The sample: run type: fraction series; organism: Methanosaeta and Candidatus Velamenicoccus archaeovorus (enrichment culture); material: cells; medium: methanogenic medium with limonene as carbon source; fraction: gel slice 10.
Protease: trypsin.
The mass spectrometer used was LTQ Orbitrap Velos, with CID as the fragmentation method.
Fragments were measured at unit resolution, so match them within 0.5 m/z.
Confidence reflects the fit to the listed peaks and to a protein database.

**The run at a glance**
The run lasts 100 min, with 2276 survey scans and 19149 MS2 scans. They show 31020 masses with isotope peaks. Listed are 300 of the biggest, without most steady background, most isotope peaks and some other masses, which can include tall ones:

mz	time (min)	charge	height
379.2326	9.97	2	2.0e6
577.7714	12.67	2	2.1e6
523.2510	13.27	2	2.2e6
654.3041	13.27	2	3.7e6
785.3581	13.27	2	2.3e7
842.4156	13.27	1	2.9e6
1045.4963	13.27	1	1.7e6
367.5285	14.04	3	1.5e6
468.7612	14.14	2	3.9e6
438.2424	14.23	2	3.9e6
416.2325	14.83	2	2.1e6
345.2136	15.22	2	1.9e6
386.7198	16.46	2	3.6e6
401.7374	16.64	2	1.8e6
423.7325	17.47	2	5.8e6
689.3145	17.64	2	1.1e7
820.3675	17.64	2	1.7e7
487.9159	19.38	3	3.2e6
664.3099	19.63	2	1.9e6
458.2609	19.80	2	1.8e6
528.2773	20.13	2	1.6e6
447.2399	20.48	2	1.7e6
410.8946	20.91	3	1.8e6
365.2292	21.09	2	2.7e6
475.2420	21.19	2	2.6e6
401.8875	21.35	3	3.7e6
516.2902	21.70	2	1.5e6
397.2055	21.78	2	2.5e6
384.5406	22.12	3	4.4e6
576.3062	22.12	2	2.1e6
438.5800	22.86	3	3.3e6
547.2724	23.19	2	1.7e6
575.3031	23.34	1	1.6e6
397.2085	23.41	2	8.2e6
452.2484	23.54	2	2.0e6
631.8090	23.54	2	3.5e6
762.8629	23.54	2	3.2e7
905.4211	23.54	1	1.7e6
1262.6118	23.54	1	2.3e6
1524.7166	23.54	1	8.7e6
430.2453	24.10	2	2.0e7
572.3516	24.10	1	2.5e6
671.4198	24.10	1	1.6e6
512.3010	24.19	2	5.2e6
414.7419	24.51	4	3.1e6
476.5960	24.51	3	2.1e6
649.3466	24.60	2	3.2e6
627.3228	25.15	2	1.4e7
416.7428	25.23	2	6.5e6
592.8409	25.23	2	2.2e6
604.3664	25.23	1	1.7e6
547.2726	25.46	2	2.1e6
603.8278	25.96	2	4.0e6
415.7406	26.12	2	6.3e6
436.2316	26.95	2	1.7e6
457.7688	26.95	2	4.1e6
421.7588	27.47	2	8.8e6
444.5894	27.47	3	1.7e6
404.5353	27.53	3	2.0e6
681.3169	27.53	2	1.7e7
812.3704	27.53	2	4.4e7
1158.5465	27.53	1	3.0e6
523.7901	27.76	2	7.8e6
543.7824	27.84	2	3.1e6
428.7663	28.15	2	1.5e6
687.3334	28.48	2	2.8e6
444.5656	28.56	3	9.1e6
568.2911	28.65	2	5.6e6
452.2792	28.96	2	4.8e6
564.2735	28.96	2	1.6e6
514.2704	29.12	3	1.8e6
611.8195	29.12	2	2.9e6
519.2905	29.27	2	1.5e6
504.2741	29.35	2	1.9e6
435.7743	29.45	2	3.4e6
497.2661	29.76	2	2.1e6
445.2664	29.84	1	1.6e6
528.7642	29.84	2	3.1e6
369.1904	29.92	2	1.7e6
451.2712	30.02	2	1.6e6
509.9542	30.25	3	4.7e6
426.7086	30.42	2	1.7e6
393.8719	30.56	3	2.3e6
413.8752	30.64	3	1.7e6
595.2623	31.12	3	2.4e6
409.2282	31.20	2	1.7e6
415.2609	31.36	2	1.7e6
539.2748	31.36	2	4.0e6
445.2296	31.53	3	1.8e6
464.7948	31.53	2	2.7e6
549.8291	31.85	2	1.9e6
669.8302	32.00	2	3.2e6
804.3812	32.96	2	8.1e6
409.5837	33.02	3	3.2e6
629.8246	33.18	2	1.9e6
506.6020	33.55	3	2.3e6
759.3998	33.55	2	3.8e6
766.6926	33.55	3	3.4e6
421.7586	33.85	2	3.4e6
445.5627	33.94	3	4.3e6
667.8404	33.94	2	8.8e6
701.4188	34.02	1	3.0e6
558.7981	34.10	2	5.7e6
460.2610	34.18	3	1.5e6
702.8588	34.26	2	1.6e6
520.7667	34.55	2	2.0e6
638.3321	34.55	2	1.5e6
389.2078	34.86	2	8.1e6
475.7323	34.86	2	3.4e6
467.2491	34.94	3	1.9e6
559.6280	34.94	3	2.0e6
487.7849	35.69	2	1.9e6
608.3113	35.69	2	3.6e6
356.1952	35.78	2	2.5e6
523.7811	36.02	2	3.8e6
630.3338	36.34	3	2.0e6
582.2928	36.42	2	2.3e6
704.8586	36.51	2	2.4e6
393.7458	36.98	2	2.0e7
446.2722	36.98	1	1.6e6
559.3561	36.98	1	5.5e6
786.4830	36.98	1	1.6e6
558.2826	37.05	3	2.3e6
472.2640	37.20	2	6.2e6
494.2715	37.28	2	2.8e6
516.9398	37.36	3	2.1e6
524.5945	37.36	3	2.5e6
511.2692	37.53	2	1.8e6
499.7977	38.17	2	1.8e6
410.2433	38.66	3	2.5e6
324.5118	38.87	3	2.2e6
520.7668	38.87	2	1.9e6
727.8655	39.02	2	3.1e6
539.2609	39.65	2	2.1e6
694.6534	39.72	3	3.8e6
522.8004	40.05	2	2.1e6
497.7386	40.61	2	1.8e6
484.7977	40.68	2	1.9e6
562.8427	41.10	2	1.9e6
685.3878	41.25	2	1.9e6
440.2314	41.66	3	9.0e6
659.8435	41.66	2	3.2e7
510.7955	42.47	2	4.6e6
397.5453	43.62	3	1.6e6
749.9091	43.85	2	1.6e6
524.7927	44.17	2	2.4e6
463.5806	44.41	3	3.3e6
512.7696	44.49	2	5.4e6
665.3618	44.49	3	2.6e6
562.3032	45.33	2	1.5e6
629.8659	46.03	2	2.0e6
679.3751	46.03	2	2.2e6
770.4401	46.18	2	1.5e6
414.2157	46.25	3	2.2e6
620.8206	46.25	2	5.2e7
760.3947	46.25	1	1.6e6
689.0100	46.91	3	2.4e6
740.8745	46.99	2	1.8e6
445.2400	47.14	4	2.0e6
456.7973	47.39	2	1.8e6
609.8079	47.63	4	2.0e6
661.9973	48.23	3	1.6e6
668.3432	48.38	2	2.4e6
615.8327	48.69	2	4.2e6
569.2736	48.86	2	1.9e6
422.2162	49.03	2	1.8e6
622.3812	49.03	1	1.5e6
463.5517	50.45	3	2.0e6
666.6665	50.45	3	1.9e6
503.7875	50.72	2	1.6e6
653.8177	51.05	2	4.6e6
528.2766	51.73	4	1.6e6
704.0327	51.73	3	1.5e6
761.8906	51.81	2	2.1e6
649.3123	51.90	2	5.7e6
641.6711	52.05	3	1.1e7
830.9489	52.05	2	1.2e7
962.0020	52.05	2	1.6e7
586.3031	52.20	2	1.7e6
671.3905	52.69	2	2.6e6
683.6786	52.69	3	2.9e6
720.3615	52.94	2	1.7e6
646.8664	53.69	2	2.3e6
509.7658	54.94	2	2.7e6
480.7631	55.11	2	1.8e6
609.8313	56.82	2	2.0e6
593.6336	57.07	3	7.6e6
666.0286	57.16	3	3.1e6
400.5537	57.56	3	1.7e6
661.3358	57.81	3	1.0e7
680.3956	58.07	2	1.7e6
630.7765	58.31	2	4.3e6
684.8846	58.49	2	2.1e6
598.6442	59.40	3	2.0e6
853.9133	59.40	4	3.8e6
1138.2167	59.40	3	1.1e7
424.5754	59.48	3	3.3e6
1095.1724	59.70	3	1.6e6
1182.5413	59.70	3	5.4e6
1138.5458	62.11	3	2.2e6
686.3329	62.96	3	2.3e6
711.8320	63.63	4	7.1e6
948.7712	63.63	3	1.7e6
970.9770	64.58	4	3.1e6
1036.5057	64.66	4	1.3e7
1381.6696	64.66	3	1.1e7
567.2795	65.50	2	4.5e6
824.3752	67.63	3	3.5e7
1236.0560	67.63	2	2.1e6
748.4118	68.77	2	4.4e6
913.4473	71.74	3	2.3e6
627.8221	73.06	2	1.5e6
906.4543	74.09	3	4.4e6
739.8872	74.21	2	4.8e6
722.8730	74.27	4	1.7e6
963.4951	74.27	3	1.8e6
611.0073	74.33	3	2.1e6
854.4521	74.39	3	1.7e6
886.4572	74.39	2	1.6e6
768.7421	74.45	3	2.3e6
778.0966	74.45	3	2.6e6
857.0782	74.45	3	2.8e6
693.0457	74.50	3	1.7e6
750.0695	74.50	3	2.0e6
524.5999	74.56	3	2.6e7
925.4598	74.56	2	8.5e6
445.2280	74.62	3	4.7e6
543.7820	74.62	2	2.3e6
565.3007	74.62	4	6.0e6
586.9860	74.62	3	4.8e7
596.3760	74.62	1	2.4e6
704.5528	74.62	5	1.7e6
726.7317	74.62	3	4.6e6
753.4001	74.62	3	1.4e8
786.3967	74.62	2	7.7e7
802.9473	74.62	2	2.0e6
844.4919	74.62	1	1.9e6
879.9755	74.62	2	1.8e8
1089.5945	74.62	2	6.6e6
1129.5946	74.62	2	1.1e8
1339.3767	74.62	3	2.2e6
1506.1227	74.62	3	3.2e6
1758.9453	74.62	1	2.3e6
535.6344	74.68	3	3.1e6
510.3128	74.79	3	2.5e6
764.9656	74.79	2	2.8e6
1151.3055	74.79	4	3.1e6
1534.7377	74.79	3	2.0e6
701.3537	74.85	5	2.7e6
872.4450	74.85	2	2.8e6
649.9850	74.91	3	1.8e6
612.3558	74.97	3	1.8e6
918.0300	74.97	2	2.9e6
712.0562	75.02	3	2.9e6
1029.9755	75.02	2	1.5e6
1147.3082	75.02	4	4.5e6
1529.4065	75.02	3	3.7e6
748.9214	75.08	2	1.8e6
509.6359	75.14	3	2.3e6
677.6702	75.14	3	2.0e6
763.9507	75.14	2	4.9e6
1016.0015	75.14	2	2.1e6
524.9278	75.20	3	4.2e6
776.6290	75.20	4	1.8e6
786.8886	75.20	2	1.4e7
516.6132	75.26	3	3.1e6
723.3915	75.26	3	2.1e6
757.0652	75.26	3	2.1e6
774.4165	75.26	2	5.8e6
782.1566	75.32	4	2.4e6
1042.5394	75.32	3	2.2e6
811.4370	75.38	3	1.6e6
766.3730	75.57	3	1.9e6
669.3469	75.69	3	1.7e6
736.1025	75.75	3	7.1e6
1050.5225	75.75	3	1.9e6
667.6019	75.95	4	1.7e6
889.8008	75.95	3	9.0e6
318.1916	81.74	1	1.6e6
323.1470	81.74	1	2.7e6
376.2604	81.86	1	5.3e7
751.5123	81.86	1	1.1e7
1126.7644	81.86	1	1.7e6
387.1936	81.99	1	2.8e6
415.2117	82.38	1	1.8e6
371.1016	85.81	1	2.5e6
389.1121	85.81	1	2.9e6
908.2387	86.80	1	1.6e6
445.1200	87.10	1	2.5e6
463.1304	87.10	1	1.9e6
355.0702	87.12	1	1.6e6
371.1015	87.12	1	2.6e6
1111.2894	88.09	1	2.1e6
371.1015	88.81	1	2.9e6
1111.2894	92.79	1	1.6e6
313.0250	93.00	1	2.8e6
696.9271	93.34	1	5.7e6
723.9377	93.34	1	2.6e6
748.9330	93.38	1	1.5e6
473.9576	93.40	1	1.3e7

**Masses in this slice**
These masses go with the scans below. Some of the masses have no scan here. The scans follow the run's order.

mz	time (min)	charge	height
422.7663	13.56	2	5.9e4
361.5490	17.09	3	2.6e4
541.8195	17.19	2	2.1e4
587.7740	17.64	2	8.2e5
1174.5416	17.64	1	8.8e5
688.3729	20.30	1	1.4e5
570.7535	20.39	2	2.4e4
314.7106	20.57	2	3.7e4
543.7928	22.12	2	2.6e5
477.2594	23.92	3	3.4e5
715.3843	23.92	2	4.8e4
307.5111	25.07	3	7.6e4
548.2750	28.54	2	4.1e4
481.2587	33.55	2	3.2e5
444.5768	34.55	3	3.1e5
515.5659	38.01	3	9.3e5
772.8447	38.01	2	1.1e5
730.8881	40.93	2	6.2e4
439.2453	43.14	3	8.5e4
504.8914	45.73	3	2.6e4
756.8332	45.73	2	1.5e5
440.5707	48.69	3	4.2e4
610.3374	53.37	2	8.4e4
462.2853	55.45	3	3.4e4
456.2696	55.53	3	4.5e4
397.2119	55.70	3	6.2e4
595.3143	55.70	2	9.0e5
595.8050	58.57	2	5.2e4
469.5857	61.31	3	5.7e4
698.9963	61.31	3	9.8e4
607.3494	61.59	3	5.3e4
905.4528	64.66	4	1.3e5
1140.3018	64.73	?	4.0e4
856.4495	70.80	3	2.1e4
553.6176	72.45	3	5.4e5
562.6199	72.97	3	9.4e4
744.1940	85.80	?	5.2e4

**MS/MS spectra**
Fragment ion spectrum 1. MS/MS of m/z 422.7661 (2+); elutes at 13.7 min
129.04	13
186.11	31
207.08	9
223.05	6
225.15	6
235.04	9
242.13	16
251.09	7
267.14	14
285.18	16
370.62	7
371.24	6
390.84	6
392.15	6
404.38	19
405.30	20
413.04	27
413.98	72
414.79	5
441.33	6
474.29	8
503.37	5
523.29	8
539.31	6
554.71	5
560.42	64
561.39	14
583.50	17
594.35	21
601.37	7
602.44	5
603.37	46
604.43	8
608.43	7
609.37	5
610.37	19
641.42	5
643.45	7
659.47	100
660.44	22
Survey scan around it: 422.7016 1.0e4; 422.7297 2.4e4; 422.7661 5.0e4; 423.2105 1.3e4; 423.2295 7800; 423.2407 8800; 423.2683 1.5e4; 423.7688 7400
Identified fragments: y1-H2O = 129.04, b2 = 186.11, b3-H2O = 267.14, b3 = 285.18, y4 = 404.38, precursor-H2O++ = 413.98, b5 = 441.33, y5 = 503.37, y6 = 560.42, y6 M+1 = 561.39, y7 = 659.47, y7 M+1 = 660.44
Shortlist:
1. GKVGVSLGK, 0.98

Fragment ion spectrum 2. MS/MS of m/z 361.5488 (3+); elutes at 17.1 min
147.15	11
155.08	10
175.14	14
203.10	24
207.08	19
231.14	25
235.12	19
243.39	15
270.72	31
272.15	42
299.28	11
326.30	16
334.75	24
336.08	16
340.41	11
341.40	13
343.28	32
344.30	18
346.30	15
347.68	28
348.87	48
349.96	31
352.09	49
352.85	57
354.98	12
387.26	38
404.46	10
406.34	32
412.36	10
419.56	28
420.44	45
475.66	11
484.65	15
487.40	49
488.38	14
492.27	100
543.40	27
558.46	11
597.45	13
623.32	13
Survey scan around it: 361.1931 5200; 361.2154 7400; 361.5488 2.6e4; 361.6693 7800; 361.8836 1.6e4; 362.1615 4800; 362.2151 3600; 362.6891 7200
Identified fragments: y1 = 175.14, b5++ = 270.72, y2 or y5++ = 272.15, b6++ = 299.28, y6++ = 336.08, b3 = 341.40, b7++ = 348.87, y3 = 387.26, b8++ = 406.34, b4 = 412.36, y5 = 543.40, b6 = 597.45
Shortlist:
1. KVIAQGVDPR, 0.99

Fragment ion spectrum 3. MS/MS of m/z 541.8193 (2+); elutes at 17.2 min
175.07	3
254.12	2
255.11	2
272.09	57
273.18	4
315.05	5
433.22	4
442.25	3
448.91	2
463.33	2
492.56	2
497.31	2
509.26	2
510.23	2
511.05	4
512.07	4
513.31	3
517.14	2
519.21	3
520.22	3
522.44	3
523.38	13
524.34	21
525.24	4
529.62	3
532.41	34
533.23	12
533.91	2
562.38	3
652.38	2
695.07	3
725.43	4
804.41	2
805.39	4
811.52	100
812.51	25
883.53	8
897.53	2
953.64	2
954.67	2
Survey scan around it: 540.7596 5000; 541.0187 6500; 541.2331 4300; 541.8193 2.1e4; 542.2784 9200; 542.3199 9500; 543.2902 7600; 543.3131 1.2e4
Identified fragments: y1 = 175.07, y2-H2O = 254.12, y2 = 272.09, b5-H2O = 522.44, b5-NH3 = 523.38, precursor-H2O++ = 532.41, y7-NH3 = 725.43, b8 = 811.52, b8 M+1 = 812.51, y9 = 954.67
Shortlist:
1. KVIAQGVDPR, 0.85
2. something unlisted, 0.15

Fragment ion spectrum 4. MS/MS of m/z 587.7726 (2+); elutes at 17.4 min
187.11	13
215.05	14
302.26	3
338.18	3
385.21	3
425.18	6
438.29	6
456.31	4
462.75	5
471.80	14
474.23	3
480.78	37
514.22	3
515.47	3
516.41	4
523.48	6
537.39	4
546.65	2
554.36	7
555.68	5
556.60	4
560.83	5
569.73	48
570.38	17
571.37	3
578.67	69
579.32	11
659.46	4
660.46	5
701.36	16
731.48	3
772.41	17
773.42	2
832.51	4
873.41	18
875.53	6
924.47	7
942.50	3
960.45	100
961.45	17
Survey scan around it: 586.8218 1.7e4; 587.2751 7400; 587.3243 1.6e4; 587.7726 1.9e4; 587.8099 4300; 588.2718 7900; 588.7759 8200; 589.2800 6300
Identified fragments: a2 = 187.11, b2 = 215.05, b3 = 302.26, y2 = 338.18, b4-H2O = 385.21, y3 = 425.18, b5-H2O = 456.31, y8-H2O++ = 471.80, b5 = 474.23, y8++ = 480.78, y4 = 554.36, precursor-H2O++ = 578.67, y5 = 701.36, y6 = 772.41, y6 M+1 = 773.42, y7 = 873.41, y8-H2O = 942.50, y8 = 960.45, y8 M+1 = 961.45
Shortlist:
1. TLSTAM(ox)ESYR, 0.99

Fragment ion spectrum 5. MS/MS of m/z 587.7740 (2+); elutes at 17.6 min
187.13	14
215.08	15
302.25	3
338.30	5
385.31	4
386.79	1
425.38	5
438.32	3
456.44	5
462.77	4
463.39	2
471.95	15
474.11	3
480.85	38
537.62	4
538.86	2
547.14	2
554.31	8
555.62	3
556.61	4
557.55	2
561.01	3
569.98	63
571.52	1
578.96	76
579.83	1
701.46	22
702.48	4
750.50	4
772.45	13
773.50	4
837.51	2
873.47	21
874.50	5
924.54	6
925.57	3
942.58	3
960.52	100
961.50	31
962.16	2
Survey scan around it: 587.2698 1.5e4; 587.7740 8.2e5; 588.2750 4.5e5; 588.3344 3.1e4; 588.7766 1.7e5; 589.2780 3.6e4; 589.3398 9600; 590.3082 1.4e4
The same precursor as scan 4 and at about the same time. Recurring here: scan 4's y2, y3, y4, y5, y6, y7, y8 and y8++.
Identified fragments: a2 = 187.13, b2 = 215.08, b3 = 302.25, y2 = 338.30, b4-H2O = 385.31, y3 = 425.38, b5-H2O = 456.44, y8-H2O++ = 471.95, y8++ = 480.85, y4 = 554.31, precursor-H2O++ = 578.96, y5 = 701.46, y5 M+1 = 702.48, b7 = 750.50, y6 = 772.45, y6 M+1 = 773.50, b8 = 837.51, y7 = 873.47, y7 M+1 = 874.50, y8-H2O = 942.58, y8 = 960.52, y8 M+1 = 961.50
Shortlist:
1. TLSTAM(ox)ESYR, 0.99

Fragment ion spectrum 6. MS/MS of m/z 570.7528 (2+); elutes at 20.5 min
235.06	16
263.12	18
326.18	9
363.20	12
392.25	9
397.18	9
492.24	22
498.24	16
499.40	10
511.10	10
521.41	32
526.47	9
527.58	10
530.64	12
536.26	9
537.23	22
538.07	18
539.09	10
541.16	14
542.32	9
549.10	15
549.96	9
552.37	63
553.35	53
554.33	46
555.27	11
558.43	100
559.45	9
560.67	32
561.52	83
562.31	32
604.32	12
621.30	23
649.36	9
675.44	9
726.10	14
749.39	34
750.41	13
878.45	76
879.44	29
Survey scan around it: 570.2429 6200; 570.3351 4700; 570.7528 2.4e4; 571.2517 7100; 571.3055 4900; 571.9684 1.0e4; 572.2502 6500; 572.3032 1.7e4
Identified fragments: b2 = 263.12, y3 = 363.20, b3 = 392.25, y4 = 492.24, y8++ = 521.41, precursor-H2O++ = 561.52, y5 = 621.30, b5 = 649.36, y6 = 749.39, y6 M+1 = 750.41, y7 = 878.45, y7 M+1 = 879.44
Shortlist:
1. VYEQEEMGR, 0.99

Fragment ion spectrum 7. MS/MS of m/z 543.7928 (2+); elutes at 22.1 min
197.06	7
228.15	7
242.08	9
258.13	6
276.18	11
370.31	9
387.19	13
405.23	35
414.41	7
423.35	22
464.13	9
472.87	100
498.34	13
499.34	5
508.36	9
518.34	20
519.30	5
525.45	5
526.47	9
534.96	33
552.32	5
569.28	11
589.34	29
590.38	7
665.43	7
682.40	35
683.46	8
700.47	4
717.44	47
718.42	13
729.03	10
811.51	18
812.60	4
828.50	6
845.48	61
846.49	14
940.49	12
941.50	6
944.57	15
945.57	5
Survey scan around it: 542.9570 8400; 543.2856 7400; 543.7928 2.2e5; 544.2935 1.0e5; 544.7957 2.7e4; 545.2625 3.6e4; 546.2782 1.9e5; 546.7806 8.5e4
Identified fragments: b3 = 242.08, y2-H2O = 258.13, y2 = 276.18, b4 = 370.31, y3-H2O = 387.19, y3 = 405.23, y7-H2O++ = 414.41, y7++ = 423.35, y8++ = 472.87, b5 = 498.34, b5 M+1 = 499.34, y9++ = 508.36, y4 = 518.34, y4 M+1 = 519.30, precursor-H2O++ = 534.96, b6-NH3 = 552.32, b6 = 569.28, y5 = 589.34, y5 M+1 = 590.38, b7-NH3 = 665.43, b7 = 682.40, b7 M+1 = 683.46, y6-NH3 = 700.47, y6 = 717.44, y6 M+1 = 718.42, b8 = 811.51, b8 M+1 = 812.60, y7-NH3 = 828.50, y7 = 845.48, y7 M+1 = 846.49, b9 = 940.49, b9 M+1 = 941.50, y8 = 944.57, y8 M+1 = 945.57
Shortlist:
1. AAVQQALEEK, 0.99

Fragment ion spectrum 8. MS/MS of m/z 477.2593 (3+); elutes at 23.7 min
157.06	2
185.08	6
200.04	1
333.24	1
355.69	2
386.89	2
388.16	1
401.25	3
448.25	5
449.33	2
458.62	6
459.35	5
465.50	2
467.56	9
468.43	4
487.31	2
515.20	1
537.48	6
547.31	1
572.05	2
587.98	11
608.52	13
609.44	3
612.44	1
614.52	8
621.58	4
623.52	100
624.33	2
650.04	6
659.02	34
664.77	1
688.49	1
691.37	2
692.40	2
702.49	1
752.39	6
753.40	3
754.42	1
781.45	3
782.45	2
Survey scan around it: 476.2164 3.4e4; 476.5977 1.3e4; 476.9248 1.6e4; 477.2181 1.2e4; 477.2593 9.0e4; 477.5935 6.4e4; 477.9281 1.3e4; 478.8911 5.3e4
Identified fragments: a2 = 157.06, b2 = 185.08, b10++ = 459.35, y11++ = 587.98, y12++ = 623.52, y13++ = 659.02
Shortlist:
1. IAATSVDGSDRPLK, 0.90

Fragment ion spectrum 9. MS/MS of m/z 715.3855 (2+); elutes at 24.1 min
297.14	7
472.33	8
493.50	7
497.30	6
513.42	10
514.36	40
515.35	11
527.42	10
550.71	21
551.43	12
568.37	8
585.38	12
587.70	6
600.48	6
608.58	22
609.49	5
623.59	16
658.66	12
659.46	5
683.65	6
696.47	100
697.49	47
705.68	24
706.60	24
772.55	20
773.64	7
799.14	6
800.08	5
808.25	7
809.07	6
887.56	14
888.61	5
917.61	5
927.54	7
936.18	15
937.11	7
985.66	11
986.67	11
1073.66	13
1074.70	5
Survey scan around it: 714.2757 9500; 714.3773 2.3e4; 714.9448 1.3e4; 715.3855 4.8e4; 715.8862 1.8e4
Identified fragments: y4 = 513.42, y12++ = 623.59, precursor-H2O++ = 706.60, y7 = 772.55, y7 M+1 = 773.64, y8 = 887.56, y8 M+1 = 888.61, b10 = 917.61, y9 = 986.67, y10 or b11 = 1073.66
Shortlist:
1. IAATSVDGSDRPLK, 0.99

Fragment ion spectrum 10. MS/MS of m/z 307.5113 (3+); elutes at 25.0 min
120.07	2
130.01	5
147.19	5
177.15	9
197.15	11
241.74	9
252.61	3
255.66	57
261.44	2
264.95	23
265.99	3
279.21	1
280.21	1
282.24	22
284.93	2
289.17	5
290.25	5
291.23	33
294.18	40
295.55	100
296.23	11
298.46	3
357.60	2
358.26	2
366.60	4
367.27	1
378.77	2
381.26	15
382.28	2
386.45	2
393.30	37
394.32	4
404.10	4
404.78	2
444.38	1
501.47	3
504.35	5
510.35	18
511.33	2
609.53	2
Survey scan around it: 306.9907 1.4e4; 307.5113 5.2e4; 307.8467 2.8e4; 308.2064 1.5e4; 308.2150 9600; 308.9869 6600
Identified fragments: imm F = 120.07, y1 = 147.19, y3++ = 197.15, b4-H2O++ = 255.66, b4++ = 264.95, y2 = 294.18, b3-H2O = 381.26, b3-H2O M+1 = 382.28, y3 = 393.30, y3 M+1 = 394.32, y4-H2O = 504.35, b4-H2O = 510.35
Shortlist:
1. ERIEVFK, 0.75
2. something unlisted, 0.25

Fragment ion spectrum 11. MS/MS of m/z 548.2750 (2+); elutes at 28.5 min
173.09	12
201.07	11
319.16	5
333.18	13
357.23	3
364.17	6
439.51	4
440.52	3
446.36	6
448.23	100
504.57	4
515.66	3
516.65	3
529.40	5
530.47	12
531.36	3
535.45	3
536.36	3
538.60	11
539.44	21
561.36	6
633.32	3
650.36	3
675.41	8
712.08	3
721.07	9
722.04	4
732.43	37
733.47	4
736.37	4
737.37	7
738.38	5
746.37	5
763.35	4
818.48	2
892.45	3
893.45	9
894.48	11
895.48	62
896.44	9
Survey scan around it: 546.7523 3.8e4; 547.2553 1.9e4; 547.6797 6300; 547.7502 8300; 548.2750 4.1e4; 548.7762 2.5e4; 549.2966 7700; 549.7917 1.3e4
Identified fragments: a2 = 173.09, b2 = 201.07, y3 = 333.18, b3 = 364.17, y4 = 446.36, y8++ = 448.23, precursor-H2O++ = 539.44, y5 = 561.36, b6-NH3 = 633.32, b6 = 650.36, y6 = 675.41, y7 = 732.43, y7 M+1 = 733.47, b7-NH3 = 746.37, b7 = 763.35, a9 = 893.45, y8 = 895.48, y8 M+1 = 896.44
Shortlist:
1. SLYGNDISAR, 0.99

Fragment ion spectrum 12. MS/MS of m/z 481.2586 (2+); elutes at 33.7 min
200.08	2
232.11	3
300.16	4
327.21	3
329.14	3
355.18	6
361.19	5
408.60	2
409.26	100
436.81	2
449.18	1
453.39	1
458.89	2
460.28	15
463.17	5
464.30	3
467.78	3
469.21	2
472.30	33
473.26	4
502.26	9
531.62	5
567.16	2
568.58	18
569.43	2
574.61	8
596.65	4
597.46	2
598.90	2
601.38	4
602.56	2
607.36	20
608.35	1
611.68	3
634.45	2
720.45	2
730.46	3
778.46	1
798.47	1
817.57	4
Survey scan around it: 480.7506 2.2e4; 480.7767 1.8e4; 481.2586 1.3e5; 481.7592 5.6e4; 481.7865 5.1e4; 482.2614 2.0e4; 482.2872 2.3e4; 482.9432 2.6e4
Identified fragments: y2 = 232.11, a4 = 327.21, b4 = 355.18, y3 = 361.19, y7++ = 409.26, y4 = 460.28, precursor-H2O++ = 472.30, b5 = 502.26, b6 = 601.38, b6 M+1 = 602.56, y5 = 607.36, y5 M+1 = 608.35, y6 = 720.45, b7 = 730.46, y7 = 817.57
Shortlist:
1. GSPLFVEGR, 0.99

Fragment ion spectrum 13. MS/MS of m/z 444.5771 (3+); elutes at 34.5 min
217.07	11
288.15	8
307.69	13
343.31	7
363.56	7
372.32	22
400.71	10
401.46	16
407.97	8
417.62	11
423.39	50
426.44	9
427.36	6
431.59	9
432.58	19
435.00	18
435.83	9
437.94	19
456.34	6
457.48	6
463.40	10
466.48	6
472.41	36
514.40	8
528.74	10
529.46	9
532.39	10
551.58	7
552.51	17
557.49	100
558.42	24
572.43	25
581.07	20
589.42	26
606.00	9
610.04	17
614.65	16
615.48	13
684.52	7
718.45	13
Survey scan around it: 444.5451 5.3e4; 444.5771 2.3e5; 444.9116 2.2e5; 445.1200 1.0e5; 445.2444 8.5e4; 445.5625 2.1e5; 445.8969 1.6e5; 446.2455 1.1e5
Identified fragments: y2 = 288.15, b5++ = 307.69, b6++ or b3-NH3 = 372.32, b7++ = 400.71, y3 = 401.46, b8++ = 466.48, y8++ = 472.41, y9++ = 528.74, y4 = 532.39, y5-NH3 = 572.43, y5 = 589.42, y6 = 718.45
Shortlist:
1. M(ox)KLPQEGMLLR, 0.99

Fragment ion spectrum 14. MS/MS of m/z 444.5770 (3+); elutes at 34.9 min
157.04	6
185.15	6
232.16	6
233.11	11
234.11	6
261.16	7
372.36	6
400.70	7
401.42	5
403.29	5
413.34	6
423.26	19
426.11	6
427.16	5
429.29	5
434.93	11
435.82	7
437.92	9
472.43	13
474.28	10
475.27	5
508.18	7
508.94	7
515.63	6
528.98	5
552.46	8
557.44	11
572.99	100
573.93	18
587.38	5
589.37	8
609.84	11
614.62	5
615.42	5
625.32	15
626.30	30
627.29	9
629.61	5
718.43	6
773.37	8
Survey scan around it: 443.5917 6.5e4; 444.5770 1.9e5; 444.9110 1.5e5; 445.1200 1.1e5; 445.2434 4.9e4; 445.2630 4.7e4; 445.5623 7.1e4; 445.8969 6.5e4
The same precursor as scan 13 and at about the same time. Recurring here: scan 13's b7++, y3, y5, y6, y8++ and y9++.
Identified fragments: b7++ = 400.70, y3 = 401.42, y8++ = 472.43, y9++ = 528.98, y5 = 589.37, y6 = 718.43
Shortlist:
1. M(ox)KLPQEGMLLR, 0.90

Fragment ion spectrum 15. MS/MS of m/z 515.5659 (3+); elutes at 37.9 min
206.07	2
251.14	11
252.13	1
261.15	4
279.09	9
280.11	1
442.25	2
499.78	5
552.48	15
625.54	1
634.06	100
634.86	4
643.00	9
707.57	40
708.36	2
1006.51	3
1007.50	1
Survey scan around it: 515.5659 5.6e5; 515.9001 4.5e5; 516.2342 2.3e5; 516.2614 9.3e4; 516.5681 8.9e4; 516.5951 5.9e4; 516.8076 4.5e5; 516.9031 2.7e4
Identified fragments: a2 = 251.14, b2 = 279.09, b3 = 442.25, y10++ = 552.48, y11++ = 634.06, b11++ = 643.00, y12++ = 707.57
Shortlist:
1. MFYGEYAHGIDNK, 0.90

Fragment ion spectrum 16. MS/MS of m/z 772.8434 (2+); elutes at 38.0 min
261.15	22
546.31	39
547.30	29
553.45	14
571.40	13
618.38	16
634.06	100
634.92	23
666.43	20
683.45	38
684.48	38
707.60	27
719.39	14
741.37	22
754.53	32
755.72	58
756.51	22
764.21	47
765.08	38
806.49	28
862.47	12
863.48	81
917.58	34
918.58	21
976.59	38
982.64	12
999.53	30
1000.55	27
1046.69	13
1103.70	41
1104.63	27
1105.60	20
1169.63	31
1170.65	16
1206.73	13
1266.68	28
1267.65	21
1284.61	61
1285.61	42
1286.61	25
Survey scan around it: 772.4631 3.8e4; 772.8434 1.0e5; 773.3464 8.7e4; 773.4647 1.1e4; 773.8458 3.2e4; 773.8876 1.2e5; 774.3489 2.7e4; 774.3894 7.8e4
Identified fragments: b2-H2O or y2 = 261.15, y5 = 546.31, y11++ = 634.06, y6-NH3 = 666.43, y6 = 683.45, y12++ = 707.60, y7 = 754.53, precursor-H2O++ = 764.21, b7 = 862.47, y8 = 917.58, y8 M+1 = 918.58, b8 = 999.53, y9 = 1046.69, y10 = 1103.70, y10 M+1 = 1104.63, b10 = 1169.63, b10 M+1 = 1170.65, y11 = 1266.68, y11 M+1 = 1267.65, b11 = 1284.61, b11 M+1 = 1285.61
Shortlist:
1. MFYGEYAHGIDNK, 0.99

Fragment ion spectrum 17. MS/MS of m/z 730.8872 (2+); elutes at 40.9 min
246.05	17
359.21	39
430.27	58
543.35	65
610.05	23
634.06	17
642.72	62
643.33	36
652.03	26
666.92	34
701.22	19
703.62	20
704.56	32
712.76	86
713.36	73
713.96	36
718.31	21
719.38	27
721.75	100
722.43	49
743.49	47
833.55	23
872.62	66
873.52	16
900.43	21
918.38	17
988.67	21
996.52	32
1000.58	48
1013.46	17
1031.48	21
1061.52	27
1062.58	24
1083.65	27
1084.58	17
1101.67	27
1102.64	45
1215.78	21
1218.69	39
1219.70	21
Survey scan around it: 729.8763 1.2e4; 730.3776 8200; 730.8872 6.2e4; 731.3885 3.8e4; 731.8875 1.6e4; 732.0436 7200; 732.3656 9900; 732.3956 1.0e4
Identified fragments: b3 or y2 = 246.05, y3 = 359.21, y4 = 430.27, y5 = 543.35, y12++ = 652.03, b7-NH3 = 701.22, b7 = 718.31, precursor-H2O++ = 721.75, y7 = 743.49, y8 = 872.62, y8 M+1 = 873.52, b9-H2O = 900.43, b9 = 918.38, y9 = 1000.58, b10-H2O = 1013.46, b10 = 1031.48, y10-H2O = 1083.65, y10 = 1101.67, b11 = 1102.64, y11 or b12 = 1215.78
Shortlist:
1. ASSNTQETVLALAR, 0.99

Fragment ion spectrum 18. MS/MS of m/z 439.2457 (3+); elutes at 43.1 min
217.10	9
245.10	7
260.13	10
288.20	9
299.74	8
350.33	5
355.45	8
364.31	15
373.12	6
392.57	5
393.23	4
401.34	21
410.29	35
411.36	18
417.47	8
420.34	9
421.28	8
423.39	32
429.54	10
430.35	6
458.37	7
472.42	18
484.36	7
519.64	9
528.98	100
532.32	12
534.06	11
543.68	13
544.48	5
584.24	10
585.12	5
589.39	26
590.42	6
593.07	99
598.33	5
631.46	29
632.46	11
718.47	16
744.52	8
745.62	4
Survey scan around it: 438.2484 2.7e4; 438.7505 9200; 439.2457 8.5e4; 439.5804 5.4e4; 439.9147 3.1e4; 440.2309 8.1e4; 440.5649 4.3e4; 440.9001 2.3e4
Against scan 14, the neutral mass is about 15.99 Da lighter. Shared peaks include that scan's y3, y5, y6, y8++ and y9++.
Identified fragments: b2 = 260.13, y2 = 288.20, b5++ = 299.74, b6++ = 364.31, b3 = 373.12, y3 = 401.34, b8++ = 458.37, y8++ = 472.42, y9++ = 528.98, y4 = 532.32, y5 = 589.39, y5 M+1 = 590.42, y10++ = 593.07, b5 = 598.33, y6 = 718.47
Shortlist:
1. MKLPQEGMLLR, 0.99

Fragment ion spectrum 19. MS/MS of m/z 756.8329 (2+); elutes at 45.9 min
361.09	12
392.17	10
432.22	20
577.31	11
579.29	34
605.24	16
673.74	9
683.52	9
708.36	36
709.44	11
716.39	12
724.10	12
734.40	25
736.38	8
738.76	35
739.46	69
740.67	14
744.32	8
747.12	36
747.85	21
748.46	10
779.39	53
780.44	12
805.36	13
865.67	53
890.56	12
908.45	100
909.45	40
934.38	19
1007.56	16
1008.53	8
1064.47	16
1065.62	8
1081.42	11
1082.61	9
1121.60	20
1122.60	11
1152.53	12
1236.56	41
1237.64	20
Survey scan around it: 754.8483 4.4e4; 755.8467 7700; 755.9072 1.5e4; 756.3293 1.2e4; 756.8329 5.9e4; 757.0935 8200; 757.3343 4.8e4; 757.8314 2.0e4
Identified fragments: y3 = 361.09, b3 = 392.17, y4 = 432.22, a6 = 577.31, y5 = 579.29, b6 = 605.24, y13++ = 683.52, y6 = 708.36, y6 M+1 = 709.44, b7-H2O = 716.39, b7 = 734.40, precursor-H2O++ = 747.85, y7 = 779.39, y7 M+1 = 780.44, b8 = 805.36, y8 = 908.45, y8 M+1 = 909.45, b9 = 934.38, y9 = 1007.56, y9 M+1 = 1008.53, y10 = 1064.47, y10 M+1 = 1065.62, b10 = 1081.42, b10 M+1 = 1082.61, y11 = 1121.60, y11 M+1 = 1122.60, b11 = 1152.53, y12 = 1236.56, y12 M+1 = 1237.64
Shortlist:
1. FEDGGVEAEFAGER, 0.99

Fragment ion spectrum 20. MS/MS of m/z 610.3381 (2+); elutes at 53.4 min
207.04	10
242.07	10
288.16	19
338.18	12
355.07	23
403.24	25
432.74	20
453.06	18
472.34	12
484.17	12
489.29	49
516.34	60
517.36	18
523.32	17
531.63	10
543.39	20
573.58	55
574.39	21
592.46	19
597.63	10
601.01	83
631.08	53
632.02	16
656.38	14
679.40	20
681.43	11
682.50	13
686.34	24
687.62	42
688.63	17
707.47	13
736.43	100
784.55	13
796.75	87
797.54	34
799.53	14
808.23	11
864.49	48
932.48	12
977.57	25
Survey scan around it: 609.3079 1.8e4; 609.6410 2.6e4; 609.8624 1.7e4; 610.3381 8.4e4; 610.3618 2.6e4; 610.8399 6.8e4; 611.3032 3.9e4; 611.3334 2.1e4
Identified fragments: y2 = 288.16, b3-H2O = 338.18, y3 = 403.24, y7++ = 432.74, b4 = 484.17, y8++ = 489.29, y4 = 516.34, y4 M+1 = 517.36, b5-H2O = 523.32, precursor-H2O++ = 601.01, y5 = 679.40, b6-H2O = 686.34, y6 = 736.43, b7-H2O = 799.53, y7 = 864.49, b8 = 932.48, y8 = 977.57
Shortlist:
1. EIIQGYIDLR, 0.99

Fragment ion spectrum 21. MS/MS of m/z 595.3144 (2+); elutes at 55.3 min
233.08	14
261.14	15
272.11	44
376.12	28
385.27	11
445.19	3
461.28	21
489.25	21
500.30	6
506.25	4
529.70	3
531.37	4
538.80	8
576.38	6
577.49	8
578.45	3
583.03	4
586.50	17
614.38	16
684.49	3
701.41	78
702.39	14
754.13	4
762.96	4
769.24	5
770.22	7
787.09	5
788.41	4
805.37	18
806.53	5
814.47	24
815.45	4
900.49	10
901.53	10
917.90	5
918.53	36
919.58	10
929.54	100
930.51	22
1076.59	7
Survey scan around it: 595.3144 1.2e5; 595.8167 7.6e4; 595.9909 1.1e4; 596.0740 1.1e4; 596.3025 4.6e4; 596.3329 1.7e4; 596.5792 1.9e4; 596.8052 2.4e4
Identified fragments: a2 = 233.08, b2 = 261.14, y2 = 272.11, b3 = 376.12, y3 = 385.27, a4 = 461.28, b4 = 489.25, y4 = 500.30, y9++ = 538.80, b5 = 576.38, precursor-H2O++ = 586.50, y5 = 614.38, y6-NH3 = 684.49, y6 = 701.41, y6 M+1 = 702.39, b7-NH3 = 788.41, b7 = 805.37, b7 M+1 = 806.53, y7 = 814.47, y7 M+1 = 815.45, b8-H2O = 900.49, b8-NH3 = 901.53, b8 = 918.53, b8 M+1 = 919.58, y8 = 929.54, y8 M+1 = 930.51, y9 = 1076.59
Shortlist:
1. IFDISNDIPR, 0.99

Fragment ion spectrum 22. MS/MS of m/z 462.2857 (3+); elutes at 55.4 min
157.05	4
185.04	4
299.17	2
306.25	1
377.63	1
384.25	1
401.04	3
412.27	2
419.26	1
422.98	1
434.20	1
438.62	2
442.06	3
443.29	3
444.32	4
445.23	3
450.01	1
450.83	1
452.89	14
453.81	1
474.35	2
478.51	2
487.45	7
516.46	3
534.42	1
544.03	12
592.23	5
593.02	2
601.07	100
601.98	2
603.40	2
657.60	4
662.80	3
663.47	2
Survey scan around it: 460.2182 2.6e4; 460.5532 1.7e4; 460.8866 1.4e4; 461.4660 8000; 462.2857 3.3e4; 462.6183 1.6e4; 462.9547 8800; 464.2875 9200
Identified fragments: a2 = 157.05, b2 = 185.04, y8++ = 487.45, y9++ = 544.03, y10++ = 601.07, y5 = 603.40, y11++ = 657.60
Shortlist:
1. ALNIEKLELTLK, 0.99

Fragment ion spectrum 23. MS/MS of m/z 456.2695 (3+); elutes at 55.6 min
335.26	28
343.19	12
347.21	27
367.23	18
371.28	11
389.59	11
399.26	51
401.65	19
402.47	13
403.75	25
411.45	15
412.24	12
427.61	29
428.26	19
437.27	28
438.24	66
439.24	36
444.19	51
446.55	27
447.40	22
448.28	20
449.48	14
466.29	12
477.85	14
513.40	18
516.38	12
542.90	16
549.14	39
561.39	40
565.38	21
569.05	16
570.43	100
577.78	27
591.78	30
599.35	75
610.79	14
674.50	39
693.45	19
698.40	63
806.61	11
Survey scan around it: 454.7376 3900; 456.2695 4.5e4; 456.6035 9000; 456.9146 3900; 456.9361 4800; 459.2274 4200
Identified fragments: y7++ = 335.26, a3 = 343.19, b3 = 371.28, b7++ = 399.26, b4-H2O = 466.29, y5 = 513.40, y6 = 570.43, b5 = 599.35, b6 = 698.40
Shortlist:
1. QEIIDVVGGPVLK, 0.90

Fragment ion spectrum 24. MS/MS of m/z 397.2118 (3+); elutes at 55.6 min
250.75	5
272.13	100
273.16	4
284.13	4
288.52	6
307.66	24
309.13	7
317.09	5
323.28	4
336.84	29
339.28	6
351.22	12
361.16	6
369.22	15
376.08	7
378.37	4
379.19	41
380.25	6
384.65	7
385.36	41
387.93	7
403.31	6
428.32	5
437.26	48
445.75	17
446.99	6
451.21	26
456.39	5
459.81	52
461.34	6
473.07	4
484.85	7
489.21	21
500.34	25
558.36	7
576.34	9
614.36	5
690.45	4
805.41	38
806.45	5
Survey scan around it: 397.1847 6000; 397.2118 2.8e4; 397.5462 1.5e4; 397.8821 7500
The same neutral mass as scan 21, at another charge and at about the same time. Shared peaks include that scan's b3, b4, b5, b7, y2, y3, y4 and y5.
Identified fragments: y2 = 272.13, y5++ = 307.66, b6-H2O++ = 336.84, y6++ = 351.22, b3 = 376.08, y3 = 385.36, b7++ = 403.31, b8-H2O++ or b8-NH3++ = 451.21, b8++ = 459.81, b4 = 489.21, y4 = 500.34, b5-H2O = 558.36, b5 = 576.34, y5 = 614.36, b6 = 690.45, b7 = 805.41, b7 M+1 = 806.45
Shortlist:
1. IFDISNDIPR, 0.99

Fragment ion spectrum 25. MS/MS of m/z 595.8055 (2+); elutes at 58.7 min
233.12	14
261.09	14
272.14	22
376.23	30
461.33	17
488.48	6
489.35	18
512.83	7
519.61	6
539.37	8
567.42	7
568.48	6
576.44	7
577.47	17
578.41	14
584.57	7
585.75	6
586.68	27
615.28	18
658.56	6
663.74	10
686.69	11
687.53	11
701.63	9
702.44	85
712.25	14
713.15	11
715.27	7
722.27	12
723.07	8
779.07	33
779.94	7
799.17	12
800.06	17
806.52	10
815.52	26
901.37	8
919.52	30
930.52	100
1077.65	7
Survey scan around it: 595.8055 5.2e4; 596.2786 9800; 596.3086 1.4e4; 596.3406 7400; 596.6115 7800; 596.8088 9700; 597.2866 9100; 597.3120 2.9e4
Compared with scan 21, this peptide measures about 0.98 Da heavier. Recurring here: scan 21's b2, b3, b4, b5 and y2.
Identified fragments: a2 = 233.12, b2 = 261.09, y2 = 272.14, b3 = 376.23, a4 = 461.33, b4 = 489.35, y9++ = 539.37, b5 = 576.44, precursor-H2O++ = 586.68, y5 = 615.28, y6 = 702.44, b7 = 806.52, y7 = 815.52, b8-H2O = 901.37, b8 = 919.52, y8 = 930.52, y9 = 1077.65
Shortlist:
1. IFDISN(deam)DIPR, 0.95

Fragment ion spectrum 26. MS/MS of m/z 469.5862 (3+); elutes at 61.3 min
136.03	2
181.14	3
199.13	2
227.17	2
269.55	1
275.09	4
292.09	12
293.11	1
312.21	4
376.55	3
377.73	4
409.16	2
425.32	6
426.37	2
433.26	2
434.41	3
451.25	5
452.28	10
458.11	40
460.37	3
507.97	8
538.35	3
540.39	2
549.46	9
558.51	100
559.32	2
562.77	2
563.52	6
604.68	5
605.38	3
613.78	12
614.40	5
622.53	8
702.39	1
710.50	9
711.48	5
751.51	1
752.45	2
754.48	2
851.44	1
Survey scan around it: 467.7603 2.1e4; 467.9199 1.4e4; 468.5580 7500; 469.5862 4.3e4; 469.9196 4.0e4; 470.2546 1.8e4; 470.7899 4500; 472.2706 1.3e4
Identified fragments: b2-NH3 = 275.09, b2 = 292.09, y2 = 312.21, y6++ = 377.73, y3 = 425.32, y3 M+1 = 426.37, y7++ = 434.41, y8++ = 507.97, y4 = 538.35, y9-H2O++ = 549.46, y9++ = 558.51, y10-H2O++ or y10-NH3++ = 613.78, y10++ = 622.53, y6 = 754.48
Shortlist:
1. YQTFLSELIHR, 0.99

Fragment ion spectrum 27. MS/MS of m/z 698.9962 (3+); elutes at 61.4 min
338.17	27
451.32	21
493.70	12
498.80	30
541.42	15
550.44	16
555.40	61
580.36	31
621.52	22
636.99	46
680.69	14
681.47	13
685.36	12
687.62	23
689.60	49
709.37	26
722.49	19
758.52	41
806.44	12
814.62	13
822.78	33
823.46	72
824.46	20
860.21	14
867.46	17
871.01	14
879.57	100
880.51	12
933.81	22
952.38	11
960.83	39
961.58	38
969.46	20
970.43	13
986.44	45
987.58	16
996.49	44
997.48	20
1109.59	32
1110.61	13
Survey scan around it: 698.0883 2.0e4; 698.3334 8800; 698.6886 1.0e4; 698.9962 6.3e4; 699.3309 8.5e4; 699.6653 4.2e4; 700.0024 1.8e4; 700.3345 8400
Identified fragments: y2 = 338.17, y3 = 451.32, y7++ = 493.70, b8++ = 498.80, y8-H2O++ = 541.42, y8++ = 550.44, b9++ = 555.40, y4 = 580.36, b10++ = 636.99, y5 = 709.37, b12++ = 758.52, y6-NH3 = 806.44, b13++ = 822.78, y6 = 823.46, y6 M+1 = 824.46, b7 = 867.46, b14++ = 879.57, b15++ = 960.83, y7-NH3 = 969.46, y7-NH3 M+1 = 970.43, y7 = 986.44, y7 M+1 = 987.58, b8 = 996.49, b8 M+1 = 997.48, b9 = 1109.59, b9 M+1 = 1110.61
Shortlist:
1. DFRGEYVEIYNEELYR, 0.99

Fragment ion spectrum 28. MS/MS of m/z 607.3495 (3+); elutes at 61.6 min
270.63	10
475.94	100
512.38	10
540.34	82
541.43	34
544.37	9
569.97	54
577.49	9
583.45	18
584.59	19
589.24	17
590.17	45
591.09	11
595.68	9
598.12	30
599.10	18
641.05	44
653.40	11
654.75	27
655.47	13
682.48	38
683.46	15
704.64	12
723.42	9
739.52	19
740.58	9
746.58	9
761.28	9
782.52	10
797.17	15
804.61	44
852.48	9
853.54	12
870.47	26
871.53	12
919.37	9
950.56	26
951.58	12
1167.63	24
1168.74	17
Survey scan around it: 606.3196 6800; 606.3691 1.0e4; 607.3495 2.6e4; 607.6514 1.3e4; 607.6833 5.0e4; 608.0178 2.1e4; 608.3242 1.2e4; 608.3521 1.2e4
Identified fragments: y5++ = 270.63, y9++ = 475.94, b5 = 512.38, y5 = 540.34, y11++ = 569.97, b6 = 583.45, b12++ = 584.59, b13++ = 641.05, y6 = 653.40, y13++ = 654.75, b7 = 682.48, b7 M+1 = 683.46, y14++ = 704.64, b8 = 739.52, b8 M+1 = 740.58, y15++ = 761.28, y7 = 782.52, y16++ = 804.61, y8 = 853.54, b9 = 870.47, b9 M+1 = 871.53, y9 = 950.56, y9 M+1 = 951.58, b12 = 1167.63, b12 M+1 = 1168.74
Shortlist:
1. LVSLVAVGMPAEIPAPQK, 0.99

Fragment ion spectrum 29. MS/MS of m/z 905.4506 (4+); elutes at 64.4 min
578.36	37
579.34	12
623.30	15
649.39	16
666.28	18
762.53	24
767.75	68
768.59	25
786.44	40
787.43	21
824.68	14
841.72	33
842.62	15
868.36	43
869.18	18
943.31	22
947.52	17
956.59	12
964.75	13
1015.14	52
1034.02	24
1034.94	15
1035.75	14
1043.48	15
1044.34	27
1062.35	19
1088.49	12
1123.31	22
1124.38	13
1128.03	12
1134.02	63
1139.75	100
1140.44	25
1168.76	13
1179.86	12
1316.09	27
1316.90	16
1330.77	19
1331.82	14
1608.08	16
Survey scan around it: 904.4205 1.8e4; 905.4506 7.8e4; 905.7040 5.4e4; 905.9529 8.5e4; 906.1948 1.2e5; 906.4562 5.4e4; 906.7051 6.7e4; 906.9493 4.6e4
Identified fragments: no assignments
Shortlist: no reliable match

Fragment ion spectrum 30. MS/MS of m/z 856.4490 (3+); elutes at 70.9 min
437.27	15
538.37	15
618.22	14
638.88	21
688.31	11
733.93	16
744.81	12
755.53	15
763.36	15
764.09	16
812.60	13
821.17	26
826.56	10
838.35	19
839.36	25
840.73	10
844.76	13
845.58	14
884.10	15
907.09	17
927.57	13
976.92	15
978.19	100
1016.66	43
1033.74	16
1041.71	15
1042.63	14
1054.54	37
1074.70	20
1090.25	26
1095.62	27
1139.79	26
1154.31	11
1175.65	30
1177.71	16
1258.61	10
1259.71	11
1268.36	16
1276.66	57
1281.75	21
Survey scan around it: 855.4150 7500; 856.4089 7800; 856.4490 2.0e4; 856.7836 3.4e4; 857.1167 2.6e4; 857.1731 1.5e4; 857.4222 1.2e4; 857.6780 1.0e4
Identified fragments: b7 = 755.53, y14++ = 763.36, y15++ = 821.17, b8 = 826.56, y17++ = 907.09, b9 or b18++ = 927.57, b19++ = 976.92, b20++ = 1033.74, b21++ = 1090.25, b22++ or b11 = 1139.79, y22++ = 1154.31, y11 = 1258.61
Shortlist:
1. LFPGQVIATDPGIENGEDVLIVDR, 0.90

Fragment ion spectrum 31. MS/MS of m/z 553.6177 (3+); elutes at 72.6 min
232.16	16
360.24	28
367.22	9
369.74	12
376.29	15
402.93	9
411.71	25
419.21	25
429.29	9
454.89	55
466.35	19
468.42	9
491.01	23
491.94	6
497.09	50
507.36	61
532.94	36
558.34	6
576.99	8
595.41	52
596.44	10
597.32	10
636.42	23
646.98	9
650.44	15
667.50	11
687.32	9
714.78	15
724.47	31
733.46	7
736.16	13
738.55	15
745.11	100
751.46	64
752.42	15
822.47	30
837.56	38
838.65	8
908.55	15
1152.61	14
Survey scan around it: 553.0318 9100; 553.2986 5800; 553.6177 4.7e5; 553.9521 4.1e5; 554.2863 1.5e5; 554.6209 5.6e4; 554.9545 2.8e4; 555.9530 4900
Identified fragments: y2 = 232.16, y3 = 360.24, b4 = 367.22, y6++ = 376.29, y7-H2O++ = 402.93, y7++ = 411.71, b8++ = 419.21, b9++ = 454.89, b5 = 466.35, y8++ = 468.42, y4 = 507.36, y9++ = 532.94, b11++ = 576.99, b6 = 595.41, b6 M+1 = 596.44, y10++ = 597.32, y5 = 636.42, y11++ = 646.98, b12++ = 650.44, b13++ = 714.78, b7 = 724.47, y6-H2O = 733.46, y13-H2O++ = 736.16, y13++ = 745.11, y6 = 751.46, y6 M+1 = 752.42, y7 = 822.47, b8 = 837.56, b8 M+1 = 838.65, b9 = 908.55, b11 = 1152.61
Shortlist:
1. VAPVVEEIADEFQGR, 0.99

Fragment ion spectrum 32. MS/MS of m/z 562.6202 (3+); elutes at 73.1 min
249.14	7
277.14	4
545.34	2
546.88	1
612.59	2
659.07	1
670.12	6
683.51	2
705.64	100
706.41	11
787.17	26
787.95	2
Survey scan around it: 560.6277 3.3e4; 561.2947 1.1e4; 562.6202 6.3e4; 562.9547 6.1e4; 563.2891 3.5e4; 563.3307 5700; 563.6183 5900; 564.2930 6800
Identified fragments: a2 = 249.14, b2 = 277.14, y11++ = 670.12, y12++ = 705.64, y13++ = 787.17
Shortlist:
1. LYADIEEMFADLKK, 0.90

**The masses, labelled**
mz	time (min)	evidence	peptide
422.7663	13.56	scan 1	GKVGVSLGK
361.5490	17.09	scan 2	KVIAQGVDPR
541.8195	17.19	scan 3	KVIAQGVDPR
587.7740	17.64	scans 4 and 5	TLSTAM(ox)ESYR
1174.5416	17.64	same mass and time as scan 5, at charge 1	TLSTAM(ox)ESYR
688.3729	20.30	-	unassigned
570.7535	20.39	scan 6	VYEQEEMGR
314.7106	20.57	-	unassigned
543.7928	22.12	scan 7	AAVQQALEEK
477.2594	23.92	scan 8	IAATSVDGSDRPLK
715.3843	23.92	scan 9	IAATSVDGSDRPLK
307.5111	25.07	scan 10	ERIEVFK (uncertain)
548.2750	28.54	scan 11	SLYGNDISAR
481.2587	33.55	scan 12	GSPLFVEGR
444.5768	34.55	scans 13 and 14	M(ox)KLPQEGMLLR
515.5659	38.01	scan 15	MFYGEYAHGIDNK
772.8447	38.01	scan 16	MFYGEYAHGIDNK
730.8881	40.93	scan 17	ASSNTQETVLALAR
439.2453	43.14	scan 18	MKLPQEGMLLR
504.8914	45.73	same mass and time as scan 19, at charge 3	FEDGGVEAEFAGER
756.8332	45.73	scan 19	FEDGGVEAEFAGER
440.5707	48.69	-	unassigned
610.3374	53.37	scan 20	EIIQGYIDLR
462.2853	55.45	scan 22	ALNIEKLELTLK
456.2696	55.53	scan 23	QEIIDVVGGPVLK
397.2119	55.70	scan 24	IFDISNDIPR
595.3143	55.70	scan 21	IFDISNDIPR
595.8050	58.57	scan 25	IFDISN(deam)DIPR
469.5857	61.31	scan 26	YQTFLSELIHR
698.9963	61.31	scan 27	DFRGEYVEIYNEELYR
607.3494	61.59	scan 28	LVSLVAVGMPAEIPAPQK
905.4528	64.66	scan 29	unassigned
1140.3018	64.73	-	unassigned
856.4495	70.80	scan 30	LFPGQVIATDPGIENGEDVLIVDR
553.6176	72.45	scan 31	VAPVVEEIADEFQGR
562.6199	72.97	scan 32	LYADIEEMFADLKK
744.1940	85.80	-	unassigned